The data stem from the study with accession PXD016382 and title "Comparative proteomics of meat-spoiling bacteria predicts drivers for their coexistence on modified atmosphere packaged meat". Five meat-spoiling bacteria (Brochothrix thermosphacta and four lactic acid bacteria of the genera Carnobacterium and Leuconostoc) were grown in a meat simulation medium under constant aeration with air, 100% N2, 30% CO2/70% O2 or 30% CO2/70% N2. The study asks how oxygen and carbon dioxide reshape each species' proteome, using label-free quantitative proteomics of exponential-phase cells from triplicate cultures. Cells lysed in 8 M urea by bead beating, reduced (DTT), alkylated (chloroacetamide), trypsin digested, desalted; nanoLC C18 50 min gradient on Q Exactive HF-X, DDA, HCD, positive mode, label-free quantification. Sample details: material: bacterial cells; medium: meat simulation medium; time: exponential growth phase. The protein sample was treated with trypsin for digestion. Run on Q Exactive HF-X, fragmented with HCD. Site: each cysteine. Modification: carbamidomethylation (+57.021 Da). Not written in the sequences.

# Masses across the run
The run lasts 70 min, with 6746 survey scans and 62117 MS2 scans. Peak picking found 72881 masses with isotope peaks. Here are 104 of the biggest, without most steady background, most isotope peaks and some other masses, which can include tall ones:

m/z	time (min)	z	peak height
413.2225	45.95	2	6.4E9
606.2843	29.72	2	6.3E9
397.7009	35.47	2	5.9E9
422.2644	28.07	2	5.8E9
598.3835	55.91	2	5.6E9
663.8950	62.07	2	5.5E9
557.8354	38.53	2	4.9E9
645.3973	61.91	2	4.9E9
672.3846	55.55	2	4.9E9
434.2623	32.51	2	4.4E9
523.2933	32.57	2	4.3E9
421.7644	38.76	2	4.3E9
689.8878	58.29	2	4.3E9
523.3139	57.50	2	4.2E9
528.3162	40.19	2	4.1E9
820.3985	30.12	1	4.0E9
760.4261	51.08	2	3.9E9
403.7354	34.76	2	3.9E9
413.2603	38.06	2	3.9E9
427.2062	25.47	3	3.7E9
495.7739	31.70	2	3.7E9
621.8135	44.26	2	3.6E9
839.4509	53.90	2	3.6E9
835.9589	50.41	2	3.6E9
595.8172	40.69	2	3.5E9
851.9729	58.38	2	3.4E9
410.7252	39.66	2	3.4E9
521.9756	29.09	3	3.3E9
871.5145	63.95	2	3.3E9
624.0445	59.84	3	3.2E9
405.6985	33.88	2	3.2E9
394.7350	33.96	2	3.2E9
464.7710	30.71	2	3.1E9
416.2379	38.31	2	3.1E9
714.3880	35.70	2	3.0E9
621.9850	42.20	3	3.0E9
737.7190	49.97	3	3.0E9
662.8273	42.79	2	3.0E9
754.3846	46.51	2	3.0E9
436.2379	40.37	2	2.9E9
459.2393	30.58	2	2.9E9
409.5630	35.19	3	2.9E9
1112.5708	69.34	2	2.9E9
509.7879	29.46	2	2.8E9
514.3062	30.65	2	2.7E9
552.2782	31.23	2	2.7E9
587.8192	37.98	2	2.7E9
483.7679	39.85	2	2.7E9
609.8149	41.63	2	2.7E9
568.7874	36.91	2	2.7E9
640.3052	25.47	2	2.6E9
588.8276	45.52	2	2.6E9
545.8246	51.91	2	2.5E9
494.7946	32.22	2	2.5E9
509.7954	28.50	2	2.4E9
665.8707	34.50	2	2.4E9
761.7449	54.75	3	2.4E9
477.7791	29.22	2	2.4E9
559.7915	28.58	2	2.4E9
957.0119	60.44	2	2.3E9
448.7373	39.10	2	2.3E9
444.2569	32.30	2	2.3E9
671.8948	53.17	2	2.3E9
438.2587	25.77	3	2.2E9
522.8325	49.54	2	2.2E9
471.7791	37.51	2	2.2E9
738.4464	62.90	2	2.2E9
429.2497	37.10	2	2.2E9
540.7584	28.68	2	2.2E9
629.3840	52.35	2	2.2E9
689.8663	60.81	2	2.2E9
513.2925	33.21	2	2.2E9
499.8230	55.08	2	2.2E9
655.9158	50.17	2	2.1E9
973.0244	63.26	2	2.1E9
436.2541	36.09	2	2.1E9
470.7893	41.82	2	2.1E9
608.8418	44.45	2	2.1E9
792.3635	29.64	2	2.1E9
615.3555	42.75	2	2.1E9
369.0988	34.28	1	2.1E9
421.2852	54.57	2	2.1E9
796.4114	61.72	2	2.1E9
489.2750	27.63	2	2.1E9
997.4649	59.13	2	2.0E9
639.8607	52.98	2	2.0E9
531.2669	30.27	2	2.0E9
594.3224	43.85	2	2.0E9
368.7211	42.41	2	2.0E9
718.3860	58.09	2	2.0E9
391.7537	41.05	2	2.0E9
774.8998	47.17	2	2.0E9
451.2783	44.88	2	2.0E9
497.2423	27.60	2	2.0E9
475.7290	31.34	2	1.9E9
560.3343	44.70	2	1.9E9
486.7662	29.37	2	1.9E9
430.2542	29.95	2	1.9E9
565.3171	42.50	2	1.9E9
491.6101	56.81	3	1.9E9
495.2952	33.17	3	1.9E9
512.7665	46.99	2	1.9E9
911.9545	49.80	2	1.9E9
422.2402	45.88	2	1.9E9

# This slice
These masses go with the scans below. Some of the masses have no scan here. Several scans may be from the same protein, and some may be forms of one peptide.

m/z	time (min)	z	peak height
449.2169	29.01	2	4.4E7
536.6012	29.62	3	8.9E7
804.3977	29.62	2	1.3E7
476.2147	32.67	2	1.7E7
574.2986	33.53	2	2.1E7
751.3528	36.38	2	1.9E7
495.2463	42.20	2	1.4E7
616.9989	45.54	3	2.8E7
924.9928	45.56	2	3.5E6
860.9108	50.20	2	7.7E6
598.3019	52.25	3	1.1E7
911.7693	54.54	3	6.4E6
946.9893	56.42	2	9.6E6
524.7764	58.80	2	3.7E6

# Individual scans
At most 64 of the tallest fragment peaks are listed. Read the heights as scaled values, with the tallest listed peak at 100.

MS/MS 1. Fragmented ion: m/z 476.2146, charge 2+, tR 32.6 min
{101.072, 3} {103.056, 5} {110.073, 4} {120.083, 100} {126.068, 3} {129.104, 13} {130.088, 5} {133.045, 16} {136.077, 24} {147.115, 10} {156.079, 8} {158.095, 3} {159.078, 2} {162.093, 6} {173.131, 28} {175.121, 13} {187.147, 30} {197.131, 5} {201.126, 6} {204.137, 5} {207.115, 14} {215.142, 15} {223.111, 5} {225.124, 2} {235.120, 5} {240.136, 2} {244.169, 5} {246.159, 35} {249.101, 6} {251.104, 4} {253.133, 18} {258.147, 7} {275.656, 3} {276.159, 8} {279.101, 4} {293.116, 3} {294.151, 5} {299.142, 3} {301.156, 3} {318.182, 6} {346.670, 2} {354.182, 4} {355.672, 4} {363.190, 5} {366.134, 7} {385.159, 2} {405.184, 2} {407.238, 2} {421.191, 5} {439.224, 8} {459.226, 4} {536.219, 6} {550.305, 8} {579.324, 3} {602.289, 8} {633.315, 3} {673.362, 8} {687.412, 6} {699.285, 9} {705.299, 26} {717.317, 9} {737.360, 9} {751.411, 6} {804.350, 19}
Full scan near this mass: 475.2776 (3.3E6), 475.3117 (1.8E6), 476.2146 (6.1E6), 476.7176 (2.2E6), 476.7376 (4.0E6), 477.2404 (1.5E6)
Top hit: FSDYYEK
ID confidence: 99%
Other candidates: none
Source protein: Acetylxylan esterase (CKN69_11020, A0A7Z8CXT3)
Assigned peaks: imm F at 120.083 | y1-H2O at 129.104 | y1-NH3 at 130.088 | imm Y at 136.077 | y1 at 147.115 | a2 at 207.115 | y2-H2O at 258.147 | y2 at 276.159 | int. SDY at 366.134 | y3 at 439.224 | y4 at 602.289 | y5 at 717.317 | y6 at 804.350

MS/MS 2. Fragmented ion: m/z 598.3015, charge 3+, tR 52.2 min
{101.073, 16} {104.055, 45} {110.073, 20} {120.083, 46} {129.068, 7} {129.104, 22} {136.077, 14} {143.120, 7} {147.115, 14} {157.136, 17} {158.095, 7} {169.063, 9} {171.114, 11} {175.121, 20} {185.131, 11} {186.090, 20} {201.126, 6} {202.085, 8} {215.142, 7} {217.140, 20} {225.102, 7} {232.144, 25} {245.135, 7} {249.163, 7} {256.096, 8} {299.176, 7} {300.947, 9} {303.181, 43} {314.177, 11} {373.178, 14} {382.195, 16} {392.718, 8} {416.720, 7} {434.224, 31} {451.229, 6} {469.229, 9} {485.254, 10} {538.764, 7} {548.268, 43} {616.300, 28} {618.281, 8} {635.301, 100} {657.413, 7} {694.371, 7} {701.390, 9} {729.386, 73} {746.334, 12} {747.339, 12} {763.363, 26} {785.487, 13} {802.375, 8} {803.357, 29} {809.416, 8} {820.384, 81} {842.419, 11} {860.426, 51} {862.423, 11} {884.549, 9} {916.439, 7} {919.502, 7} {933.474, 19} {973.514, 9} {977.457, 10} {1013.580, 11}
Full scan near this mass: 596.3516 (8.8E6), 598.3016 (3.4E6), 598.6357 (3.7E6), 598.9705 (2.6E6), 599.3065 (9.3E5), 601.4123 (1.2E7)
Top hit: MIHSFLMLGQSNMAGR
ID confidence: 99%
Other candidates: none
Source protein: Acetylxylan esterase (CKN69_11020, A0A7Z8CXT3)
Assigned peaks: imm Q at 101.073 | imm M at 104.055 | imm H at 110.073 | imm F at 120.083 | int. AG at 129.068 | int. LG-CO at 143.120 | y1-NH3 at 158.095 | int. LG at 171.114 | y1 at 175.121 | int. GQ at 186.090 | int. SN at 202.085 | a2 at 217.140 | int. HS at 225.102 | y2 at 232.144 | b2 at 245.135 | int. LGQ at 299.176 | y3 at 303.181 | y7-H2O++ at 373.178 | b3 at 382.195 | y4 at 434.224 | b4 at 469.229 | int. IHSF at 485.254 | y5 at 548.268 | b5 at 616.300 | y6-NH3 at 618.281 | y6 at 635.301 | a6 at 701.390 | b6 at 729.386 | y7-NH3 at 746.334 | y7 at 763.363 | y8-H2O at 802.375 | y8-NH3 at 803.357 | y8 at 820.384 | b7-H2O at 842.419 | b7 at 860.426 | y9-NH3 at 916.439 | y9 at 933.474 | b8 at 973.514

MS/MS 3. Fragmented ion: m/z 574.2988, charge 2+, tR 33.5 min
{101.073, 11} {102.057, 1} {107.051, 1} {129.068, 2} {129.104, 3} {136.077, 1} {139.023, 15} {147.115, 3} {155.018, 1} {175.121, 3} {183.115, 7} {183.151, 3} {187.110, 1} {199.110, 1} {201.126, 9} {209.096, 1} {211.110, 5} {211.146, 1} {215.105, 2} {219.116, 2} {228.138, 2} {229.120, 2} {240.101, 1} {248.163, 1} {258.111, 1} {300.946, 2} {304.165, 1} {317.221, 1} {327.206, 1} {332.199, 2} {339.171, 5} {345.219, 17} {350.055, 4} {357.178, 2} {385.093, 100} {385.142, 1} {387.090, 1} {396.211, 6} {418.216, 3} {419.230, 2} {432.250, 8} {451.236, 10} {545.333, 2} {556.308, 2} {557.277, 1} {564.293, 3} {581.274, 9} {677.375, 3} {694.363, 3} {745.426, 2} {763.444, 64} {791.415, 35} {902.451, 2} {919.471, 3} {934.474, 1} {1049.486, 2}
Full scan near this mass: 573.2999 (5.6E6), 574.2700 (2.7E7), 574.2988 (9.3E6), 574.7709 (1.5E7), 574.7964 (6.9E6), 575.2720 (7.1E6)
Top hit: EVQPIYNER
ID confidence: 99%
Other candidates: none
Source protein: Acetylxylan esterase (CKN69_11020, A0A7Z8CXT3)
Assigned peaks: imm Q at 101.073 | a1 at 102.057 | imm Y at 136.077 | y1 at 175.121 | a2 at 201.126 | b2-H2O at 211.110 | b2 at 229.120 | y2 at 304.165 | b3-H2O at 339.171 | b3 at 357.178 | y6++ at 396.211 | y7-H2O++ at 451.236 | y4 at 581.274 | y5 at 694.363 | y6 at 791.415 | y7-NH3 at 902.451 | y7 at 919.471

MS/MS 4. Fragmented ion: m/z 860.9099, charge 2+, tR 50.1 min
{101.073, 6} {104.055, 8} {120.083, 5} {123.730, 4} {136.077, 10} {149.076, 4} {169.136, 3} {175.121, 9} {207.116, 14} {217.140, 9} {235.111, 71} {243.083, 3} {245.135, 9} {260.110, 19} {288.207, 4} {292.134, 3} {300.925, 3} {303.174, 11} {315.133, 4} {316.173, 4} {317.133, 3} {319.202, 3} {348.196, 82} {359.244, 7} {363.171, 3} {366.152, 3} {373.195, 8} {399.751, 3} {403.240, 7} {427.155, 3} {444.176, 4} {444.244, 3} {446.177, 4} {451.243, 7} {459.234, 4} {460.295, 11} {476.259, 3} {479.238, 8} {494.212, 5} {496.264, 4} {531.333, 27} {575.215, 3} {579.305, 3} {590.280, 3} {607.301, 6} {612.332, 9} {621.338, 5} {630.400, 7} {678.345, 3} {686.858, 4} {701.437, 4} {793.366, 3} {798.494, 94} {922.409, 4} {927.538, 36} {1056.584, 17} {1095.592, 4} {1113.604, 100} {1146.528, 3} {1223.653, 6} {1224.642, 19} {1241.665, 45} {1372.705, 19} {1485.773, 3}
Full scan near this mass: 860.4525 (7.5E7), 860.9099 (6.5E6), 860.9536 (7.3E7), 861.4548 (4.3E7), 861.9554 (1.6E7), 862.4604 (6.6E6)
Top hit: VAFEQEECYFVTAK
ID confidence: 60%
Other candidates: none
Source protein: Acetylxylan esterase (CKN69_11020, A0A7Z8CXT3), if the peptide is right
Assigned peaks: imm F at 120.083 | imm Y at 136.077 | y3 at 319.202 | y9 at 1146.528

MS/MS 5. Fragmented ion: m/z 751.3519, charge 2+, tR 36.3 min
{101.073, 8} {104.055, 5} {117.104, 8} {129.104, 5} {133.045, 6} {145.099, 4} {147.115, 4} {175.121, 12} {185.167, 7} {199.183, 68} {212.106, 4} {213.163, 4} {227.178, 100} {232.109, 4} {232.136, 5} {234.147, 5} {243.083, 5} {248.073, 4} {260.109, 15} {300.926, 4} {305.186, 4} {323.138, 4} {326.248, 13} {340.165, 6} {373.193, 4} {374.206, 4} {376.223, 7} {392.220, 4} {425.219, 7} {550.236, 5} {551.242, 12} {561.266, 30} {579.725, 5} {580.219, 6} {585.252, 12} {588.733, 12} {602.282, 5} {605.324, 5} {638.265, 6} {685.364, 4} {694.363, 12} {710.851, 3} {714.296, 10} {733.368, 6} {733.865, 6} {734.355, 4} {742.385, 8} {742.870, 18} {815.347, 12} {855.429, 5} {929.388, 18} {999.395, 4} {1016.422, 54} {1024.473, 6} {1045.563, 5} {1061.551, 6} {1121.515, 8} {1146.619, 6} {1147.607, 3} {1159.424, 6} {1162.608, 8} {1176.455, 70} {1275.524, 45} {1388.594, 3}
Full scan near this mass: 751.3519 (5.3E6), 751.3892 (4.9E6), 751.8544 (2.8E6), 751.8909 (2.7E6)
Top hit: ILVCSNTECSYR
ID confidence: 99%
Other candidates: none
Source protein: DNA topoisomerase (CKN69_12530, A0A7Z8G4C2)
Assigned peaks: imm C(cam) at 133.045 | y1 at 175.121 | int. LV-CO at 185.167 | a2 at 199.183 | int. LV at 213.163 | b2 at 227.178 | int. CS at 248.073 | int. VC at 260.109 | b3 at 326.248 | int. LVC at 373.193 | y3 at 425.219 | y9-H2O++ at 579.725 | y9-NH3++ at 580.219 | y4 at 585.252 | y9++ at 588.733 | y10++ at 638.265 | y5 at 714.296 | y6 at 815.347 | y7 at 929.388 | y8-NH3 at 999.395 | y8 at 1016.422 | y9-NH3 at 1159.424 | y9 at 1176.455 | y10 at 1275.524

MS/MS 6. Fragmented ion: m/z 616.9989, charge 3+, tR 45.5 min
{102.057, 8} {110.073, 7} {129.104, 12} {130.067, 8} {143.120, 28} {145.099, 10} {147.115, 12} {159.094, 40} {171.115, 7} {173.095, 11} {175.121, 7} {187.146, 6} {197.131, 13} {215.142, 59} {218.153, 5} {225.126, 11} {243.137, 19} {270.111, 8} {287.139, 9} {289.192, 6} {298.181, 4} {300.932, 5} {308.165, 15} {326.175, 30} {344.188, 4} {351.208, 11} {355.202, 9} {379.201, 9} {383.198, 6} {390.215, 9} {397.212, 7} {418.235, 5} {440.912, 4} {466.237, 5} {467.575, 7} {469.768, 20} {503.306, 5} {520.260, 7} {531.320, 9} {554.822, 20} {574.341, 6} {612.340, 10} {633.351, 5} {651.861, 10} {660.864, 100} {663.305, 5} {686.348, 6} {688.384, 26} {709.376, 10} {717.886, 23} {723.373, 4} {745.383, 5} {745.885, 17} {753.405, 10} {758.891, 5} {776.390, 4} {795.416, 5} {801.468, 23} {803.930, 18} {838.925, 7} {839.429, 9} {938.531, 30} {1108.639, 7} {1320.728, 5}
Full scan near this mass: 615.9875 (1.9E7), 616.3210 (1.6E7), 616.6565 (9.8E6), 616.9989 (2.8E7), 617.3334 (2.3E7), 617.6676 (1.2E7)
Top hit: ELTANPDGIHINALSQR
ID confidence: 99%
Other candidates: none
Source protein: Acetylxylan esterase (CKN69_11020, A0A7Z8CXT3)
Assigned peaks: a1 at 102.057 | imm H at 110.073 | int. GI-CO at 143.120 | int. TA-CO at 145.099 | int. GI at 171.115 | int. TA at 173.095 | y1 at 175.121 | a2 at 215.142 | b2-H2O at 225.126 | b2 at 243.137 | int. PDG at 270.111 | int. TAN at 287.139 | b3-H2O at 326.175 | b3 at 344.188 | int. PDGI at 383.198 | y3 at 390.215 | b4-H2O at 397.212 | y8++ at 469.768 | int. PDGIH at 520.260 | y10++ at 554.822 | y5 at 574.341 | y11++ at 612.340 | y12-H2O++ at 651.861 | y12++ at 660.864 | y6 at 688.384 | y13-NH3++ at 709.376 | y13++ at 717.886 | y14++ at 753.405 | y15-NH3++ at 795.416 | y7 at 801.468 | y15++ at 803.930 | y8 at 938.531 | y10 at 1108.639 | y12 at 1320.728

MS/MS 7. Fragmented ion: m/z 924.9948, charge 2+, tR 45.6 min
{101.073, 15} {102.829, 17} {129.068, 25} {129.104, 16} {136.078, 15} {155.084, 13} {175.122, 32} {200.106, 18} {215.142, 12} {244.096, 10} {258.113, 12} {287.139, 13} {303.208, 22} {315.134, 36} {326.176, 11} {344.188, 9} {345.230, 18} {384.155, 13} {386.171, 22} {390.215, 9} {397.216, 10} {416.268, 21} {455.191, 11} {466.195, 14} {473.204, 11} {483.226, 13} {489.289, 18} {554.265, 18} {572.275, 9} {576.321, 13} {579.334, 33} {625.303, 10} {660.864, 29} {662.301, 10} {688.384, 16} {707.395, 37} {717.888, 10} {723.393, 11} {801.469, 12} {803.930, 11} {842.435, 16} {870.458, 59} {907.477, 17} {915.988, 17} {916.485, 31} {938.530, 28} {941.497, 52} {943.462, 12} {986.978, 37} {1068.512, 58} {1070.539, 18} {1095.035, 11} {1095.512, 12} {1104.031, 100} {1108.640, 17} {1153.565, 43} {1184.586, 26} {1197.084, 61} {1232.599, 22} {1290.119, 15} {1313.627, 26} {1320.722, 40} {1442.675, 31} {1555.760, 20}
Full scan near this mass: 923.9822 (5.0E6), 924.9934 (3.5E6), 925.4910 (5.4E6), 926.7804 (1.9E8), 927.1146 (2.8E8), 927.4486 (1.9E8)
Same neutral mass as scan 6, at another charge and at about the same time. Shared peaks include scan 6's y6, y7, y8, y10, y12, y12++, y13++ and y15++.
Top hit: ELTANPDGIHINALSQR
ID confidence: 99%
Other candidates: none
Source protein: Acetylxylan esterase (CKN69_11020, A0A7Z8CXT3)
Assigned peaks: imm Q at 101.073 | y1 at 175.122 | a2 at 215.142 | int. TAN at 287.139 | b3-H2O at 326.176 | b3 at 344.188 | int. NPDG at 384.155 | y3 at 390.215 | b4-H2O at 397.216 | y12++ at 660.864 | y6 at 688.384 | y13++ at 717.888 | y7 at 801.469 | y15++ at 803.930 | precursor-H2O++ at 915.988 | precursor-NH3++ at 916.485 | y8 at 938.530 | y10 at 1108.640 | y12 at 1320.722

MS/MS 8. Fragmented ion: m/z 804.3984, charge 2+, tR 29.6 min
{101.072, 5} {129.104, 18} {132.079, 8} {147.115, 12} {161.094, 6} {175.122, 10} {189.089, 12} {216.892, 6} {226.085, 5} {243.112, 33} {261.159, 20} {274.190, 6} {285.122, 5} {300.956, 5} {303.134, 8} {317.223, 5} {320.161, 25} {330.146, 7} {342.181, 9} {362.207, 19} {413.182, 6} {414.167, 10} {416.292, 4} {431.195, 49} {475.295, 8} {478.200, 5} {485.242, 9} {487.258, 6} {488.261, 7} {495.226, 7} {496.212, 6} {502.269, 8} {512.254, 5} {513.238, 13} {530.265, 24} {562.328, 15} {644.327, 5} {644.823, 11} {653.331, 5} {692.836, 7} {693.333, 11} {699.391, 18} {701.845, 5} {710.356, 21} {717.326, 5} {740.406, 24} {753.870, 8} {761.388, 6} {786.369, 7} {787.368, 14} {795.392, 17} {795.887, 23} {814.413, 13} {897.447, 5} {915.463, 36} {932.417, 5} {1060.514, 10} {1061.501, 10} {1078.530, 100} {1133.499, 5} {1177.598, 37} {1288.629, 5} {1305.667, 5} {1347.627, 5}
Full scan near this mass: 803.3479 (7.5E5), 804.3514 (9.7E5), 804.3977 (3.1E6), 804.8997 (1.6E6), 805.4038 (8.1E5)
Top hit: TSNQVYTDHSLTNK
ID confidence: 99%
Other candidates: none
Source protein: DNA topoisomerase (CKN69_12530, A0A7Z8G4C2)
Assigned peaks: imm Q at 101.072 | y1-H2O at 129.104 | y1 at 147.115 | a2 at 161.094 | b2 at 189.089 | int. NQ at 243.112 | y2 at 261.159 | b3-H2O at 285.122 | b3 at 303.134 | int. SNQ at 330.146 | int. NQV at 342.181 | y3 at 362.207 | b4-H2O at 413.182 | b4-NH3 at 414.167 | b4 at 431.195 | y4 at 475.295 | a5 at 502.269 | b5-H2O at 512.254 | b5-NH3 at 513.238 | b5 at 530.265 | y5 at 562.328 | y11-H2O++ at 644.327 | y11-NH3++ at 644.823 | y11++ at 653.331 | b6 at 693.333 | y6 at 699.391 | y12-NH3++ at 701.845 | y12++ at 710.356 | y13++ at 753.870 | precursor-H2O++ at 795.392 | precursor-NH3++ at 795.887 | y7 at 814.413 | y8-H2O at 897.447 | y8 at 915.463 | y9-H2O at 1060.514 | y9-NH3 at 1061.501 | y9 at 1078.530 | b10 at 1133.499 | y10 at 1177.598 | y11-NH3 at 1288.629 | y11 at 1305.667 | b12 at 1347.627

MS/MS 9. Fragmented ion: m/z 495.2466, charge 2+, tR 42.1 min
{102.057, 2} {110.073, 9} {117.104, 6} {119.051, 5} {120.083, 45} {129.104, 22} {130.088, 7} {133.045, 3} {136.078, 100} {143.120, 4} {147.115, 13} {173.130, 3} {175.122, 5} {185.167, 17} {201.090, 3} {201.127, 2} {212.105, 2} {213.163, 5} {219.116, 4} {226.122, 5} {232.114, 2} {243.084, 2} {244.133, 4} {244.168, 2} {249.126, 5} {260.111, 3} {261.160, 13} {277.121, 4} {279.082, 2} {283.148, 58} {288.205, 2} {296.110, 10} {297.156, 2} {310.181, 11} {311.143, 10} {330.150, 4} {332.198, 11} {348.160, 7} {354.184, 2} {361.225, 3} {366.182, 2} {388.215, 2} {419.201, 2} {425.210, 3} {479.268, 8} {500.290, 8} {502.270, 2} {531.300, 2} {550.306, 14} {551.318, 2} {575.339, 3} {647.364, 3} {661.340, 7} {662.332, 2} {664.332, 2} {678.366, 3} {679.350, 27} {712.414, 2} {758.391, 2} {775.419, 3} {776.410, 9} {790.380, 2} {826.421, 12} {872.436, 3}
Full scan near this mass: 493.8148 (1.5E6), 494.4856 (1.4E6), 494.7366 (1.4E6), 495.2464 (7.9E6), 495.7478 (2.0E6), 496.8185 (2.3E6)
Top hit: YFEAFANK
ID confidence: 99%
Other candidates: none
Source protein: Acetylxylan esterase (CKN69_11020, A0A7Z8CXT3)
Assigned peaks: imm E at 102.057 | imm F at 120.083 | y1-H2O at 129.104 | y1-NH3 at 130.088 | imm Y at 136.078 | y1 at 147.115 | int. EA at 201.090 | int. AF at 219.116 | y2-NH3 at 244.133 | int. FE-CO at 249.126 | y2 at 261.160 | int. FE at 277.121 | a2 at 283.148 | b2 at 311.143 | int. FEA-H2O at 330.150 | y3 at 332.198 | int. FEA at 348.160 | int. EAFA at 419.201 | y4 at 479.268 | y5 at 550.306 | y6-H2O at 661.340 | y6 at 679.350 | y7 at 826.421

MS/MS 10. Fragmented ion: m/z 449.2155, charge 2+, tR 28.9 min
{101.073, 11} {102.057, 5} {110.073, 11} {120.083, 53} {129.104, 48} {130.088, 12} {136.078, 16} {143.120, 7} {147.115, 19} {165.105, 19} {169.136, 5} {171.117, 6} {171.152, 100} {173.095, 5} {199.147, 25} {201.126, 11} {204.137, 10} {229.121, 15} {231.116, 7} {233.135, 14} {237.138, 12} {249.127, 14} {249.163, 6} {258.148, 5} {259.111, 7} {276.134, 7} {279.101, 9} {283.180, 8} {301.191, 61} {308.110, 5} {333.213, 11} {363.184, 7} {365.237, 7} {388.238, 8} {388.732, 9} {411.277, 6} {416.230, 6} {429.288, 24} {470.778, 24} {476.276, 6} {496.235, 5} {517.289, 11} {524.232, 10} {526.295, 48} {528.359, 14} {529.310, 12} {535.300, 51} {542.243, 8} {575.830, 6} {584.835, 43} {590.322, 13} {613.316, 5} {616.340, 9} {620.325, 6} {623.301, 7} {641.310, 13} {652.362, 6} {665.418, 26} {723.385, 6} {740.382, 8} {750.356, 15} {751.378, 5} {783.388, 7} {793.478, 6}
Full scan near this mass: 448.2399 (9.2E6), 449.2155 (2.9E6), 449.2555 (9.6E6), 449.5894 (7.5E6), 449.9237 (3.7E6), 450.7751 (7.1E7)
Top hit: FCNISEK
ID confidence: 90%
Other candidates: none
Source protein: DNA topoisomerase (CKN69_12530, A0A7Z8G4C2)
Assigned peaks: imm E at 102.057 | imm F at 120.083 | y1-H2O at 129.104 | y1-NH3 at 130.088 | y1 at 147.115 | y2-H2O at 258.148 | b2 at 308.110 | y4 at 476.276 | y5 at 590.322 | y6 at 750.356

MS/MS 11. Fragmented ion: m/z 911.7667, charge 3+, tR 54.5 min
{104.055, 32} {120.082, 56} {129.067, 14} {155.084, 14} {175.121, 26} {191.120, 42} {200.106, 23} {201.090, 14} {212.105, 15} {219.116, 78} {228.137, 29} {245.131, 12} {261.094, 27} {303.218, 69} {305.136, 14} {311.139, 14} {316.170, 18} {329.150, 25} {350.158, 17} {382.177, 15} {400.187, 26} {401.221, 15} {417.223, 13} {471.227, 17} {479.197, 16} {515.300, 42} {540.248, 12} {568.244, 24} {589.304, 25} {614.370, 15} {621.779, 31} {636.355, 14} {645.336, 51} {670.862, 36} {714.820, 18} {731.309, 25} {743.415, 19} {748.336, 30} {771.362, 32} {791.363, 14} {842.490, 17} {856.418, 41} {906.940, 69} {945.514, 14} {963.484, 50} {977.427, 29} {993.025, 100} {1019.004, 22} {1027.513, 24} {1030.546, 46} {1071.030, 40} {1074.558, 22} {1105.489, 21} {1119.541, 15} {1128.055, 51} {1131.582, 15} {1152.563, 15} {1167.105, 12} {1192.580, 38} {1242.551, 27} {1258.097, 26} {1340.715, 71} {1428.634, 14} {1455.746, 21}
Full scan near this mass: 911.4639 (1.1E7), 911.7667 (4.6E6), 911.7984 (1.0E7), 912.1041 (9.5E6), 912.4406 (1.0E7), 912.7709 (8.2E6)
Top hit: FAMENSQLTGILWHQGESDSTPER
ID confidence: 99%
Other candidates: none
Source protein: Acetylxylan esterase (CKN69_11020, A0A7Z8CXT3)
Assigned peaks: imm M at 104.055 | imm F at 120.082 | y1 at 175.121 | a2 at 191.120 | b2 at 219.116 | int. ME at 261.094 | b3 at 350.158 | y3 at 401.221 | b4 at 479.197 | y5 at 589.304 | y11++ at 621.779 | y12++ at 714.820 | y13++ at 771.362 | y7 at 791.363 | y15++ at 856.418 | y16++ at 906.940 | y17++ at 963.484 | y9 at 977.427 | y18-NH3++ at 1019.004 | y18++ at 1027.513 | y19++ at 1071.030 | y10 at 1105.489 | y20-NH3++ at 1119.541 | y20++ at 1128.055 | b11 at 1192.580 | y11 at 1242.551 | y22++ at 1258.097 | y12 at 1428.634

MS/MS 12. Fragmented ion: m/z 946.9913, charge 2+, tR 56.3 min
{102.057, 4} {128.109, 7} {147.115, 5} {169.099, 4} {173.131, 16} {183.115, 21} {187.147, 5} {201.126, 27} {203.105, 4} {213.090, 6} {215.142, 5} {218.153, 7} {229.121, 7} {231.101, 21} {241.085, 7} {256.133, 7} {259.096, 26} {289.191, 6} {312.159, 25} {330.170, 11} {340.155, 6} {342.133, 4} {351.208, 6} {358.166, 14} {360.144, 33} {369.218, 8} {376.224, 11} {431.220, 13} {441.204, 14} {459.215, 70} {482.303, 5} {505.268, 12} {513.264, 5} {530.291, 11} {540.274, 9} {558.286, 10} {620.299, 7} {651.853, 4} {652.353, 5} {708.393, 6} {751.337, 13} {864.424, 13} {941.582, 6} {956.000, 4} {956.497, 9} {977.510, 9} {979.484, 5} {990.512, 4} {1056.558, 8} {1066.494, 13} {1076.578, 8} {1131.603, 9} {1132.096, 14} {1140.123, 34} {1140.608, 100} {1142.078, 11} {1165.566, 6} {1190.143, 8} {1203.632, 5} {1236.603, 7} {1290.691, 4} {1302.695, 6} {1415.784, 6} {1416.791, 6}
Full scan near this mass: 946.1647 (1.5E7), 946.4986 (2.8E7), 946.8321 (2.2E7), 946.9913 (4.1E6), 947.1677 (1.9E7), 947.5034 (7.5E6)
Top hit: YSQSEEEVESPLALALK
ID confidence: 60%
Other candidates: none
Source protein: DNA topoisomerase (CKN69_12530, A0A7Z8G4C2), if the peptide is right
Assigned peaks: y1 at 147.115 | y9 at 941.582

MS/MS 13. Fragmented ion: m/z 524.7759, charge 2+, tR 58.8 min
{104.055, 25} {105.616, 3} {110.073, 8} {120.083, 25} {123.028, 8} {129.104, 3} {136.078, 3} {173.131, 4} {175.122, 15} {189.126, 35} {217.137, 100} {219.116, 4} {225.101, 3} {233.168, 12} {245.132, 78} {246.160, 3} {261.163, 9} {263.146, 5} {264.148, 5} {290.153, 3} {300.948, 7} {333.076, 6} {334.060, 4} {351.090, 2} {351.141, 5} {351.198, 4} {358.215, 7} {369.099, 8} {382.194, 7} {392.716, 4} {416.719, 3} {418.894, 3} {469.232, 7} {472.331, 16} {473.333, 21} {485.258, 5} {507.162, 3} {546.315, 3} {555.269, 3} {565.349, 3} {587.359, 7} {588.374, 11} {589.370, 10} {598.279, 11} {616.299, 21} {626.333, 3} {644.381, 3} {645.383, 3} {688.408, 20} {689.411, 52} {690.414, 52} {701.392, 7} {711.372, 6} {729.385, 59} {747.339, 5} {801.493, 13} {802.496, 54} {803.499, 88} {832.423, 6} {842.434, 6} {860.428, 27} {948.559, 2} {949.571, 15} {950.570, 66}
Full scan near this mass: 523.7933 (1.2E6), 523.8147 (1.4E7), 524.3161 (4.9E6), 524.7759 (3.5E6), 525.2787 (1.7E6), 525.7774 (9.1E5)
Compared with scan 2, the neutral mass is about 744.35 Da lighter. Recurring here: that scan's b2, b3, b4, b5, b6 and b7. Moved by the same mass: that scan's y9 to 189.126 (y2 here).
Top hit: MIHSFLMLG
ID confidence: 98%
Other candidates: none
Source protein: Acetylxylan esterase (CKN69_11020, A0A7Z8CXT3)
Assigned peaks: imm M at 104.055 | imm H at 110.073 | imm F at 120.083 | y2 at 189.126 | a2 at 217.137 | int. HS at 225.101 | int. FL-CO at 233.168 | b2 at 245.132 | int. FL at 261.163 | b3 at 382.194 | b4 at 469.232 | int. IHSF at 485.258 | b5 at 616.299 | a6 at 701.392 | b6-H2O at 711.372 | b6 at 729.385 | b7 at 860.428

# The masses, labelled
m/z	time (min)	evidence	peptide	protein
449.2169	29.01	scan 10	FCNISEK	DNA topoisomerase (A0A7Z8G4C2)
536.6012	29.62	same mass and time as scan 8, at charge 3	TSNQVYTDHSLTNK	DNA topoisomerase (A0A7Z8G4C2)
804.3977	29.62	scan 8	TSNQVYTDHSLTNK	DNA topoisomerase (A0A7Z8G4C2)
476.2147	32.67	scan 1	FSDYYEK	Acetylxylan esterase (A0A7Z8CXT3)
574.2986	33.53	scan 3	EVQPIYNER	Acetylxylan esterase (A0A7Z8CXT3)
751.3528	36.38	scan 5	ILVCSNTECSYR	DNA topoisomerase (A0A7Z8G4C2)
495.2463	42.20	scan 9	YFEAFANK	Acetylxylan esterase (A0A7Z8CXT3)
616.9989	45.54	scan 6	ELTANPDGIHINALSQR	Acetylxylan esterase (A0A7Z8CXT3)
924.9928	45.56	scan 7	ELTANPDGIHINALSQR	Acetylxylan esterase (A0A7Z8CXT3)
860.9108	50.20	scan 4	VAFEQEECYFVTAK (uncertain)	Acetylxylan esterase (A0A7Z8CXT3), if the peptide is right
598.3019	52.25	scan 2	MIHSFLMLGQSNMAGR	Acetylxylan esterase (A0A7Z8CXT3)
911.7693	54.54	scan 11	FAMENSQLTGILWHQGESDSTPER	Acetylxylan esterase (A0A7Z8CXT3)
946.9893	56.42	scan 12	YSQSEEEVESPLALALK (uncertain)	DNA topoisomerase (A0A7Z8G4C2), if the peptide is right
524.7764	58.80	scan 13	MIHSFLMLG	Acetylxylan esterase (A0A7Z8CXT3)

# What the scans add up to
- Scans 1, 2, 3, 6, 7, 9, 11 and 13: 7 peptides of Acetylxylan esterase (CKN69_11020, A0A7Z8CXT3). These scans cover residues 1-16, 21-29, 104-134, 198-214 and 220-227 of its 282 residues. Scan 4 may belong here too.
- Scans 5, 8 and 10: 3 peptides of DNA topoisomerase (CKN69_12530, A0A7Z8G4C2). These scans cover residues 564-577, 596-607 and 641-647 of its 691 residues. Scan 12 may belong here too.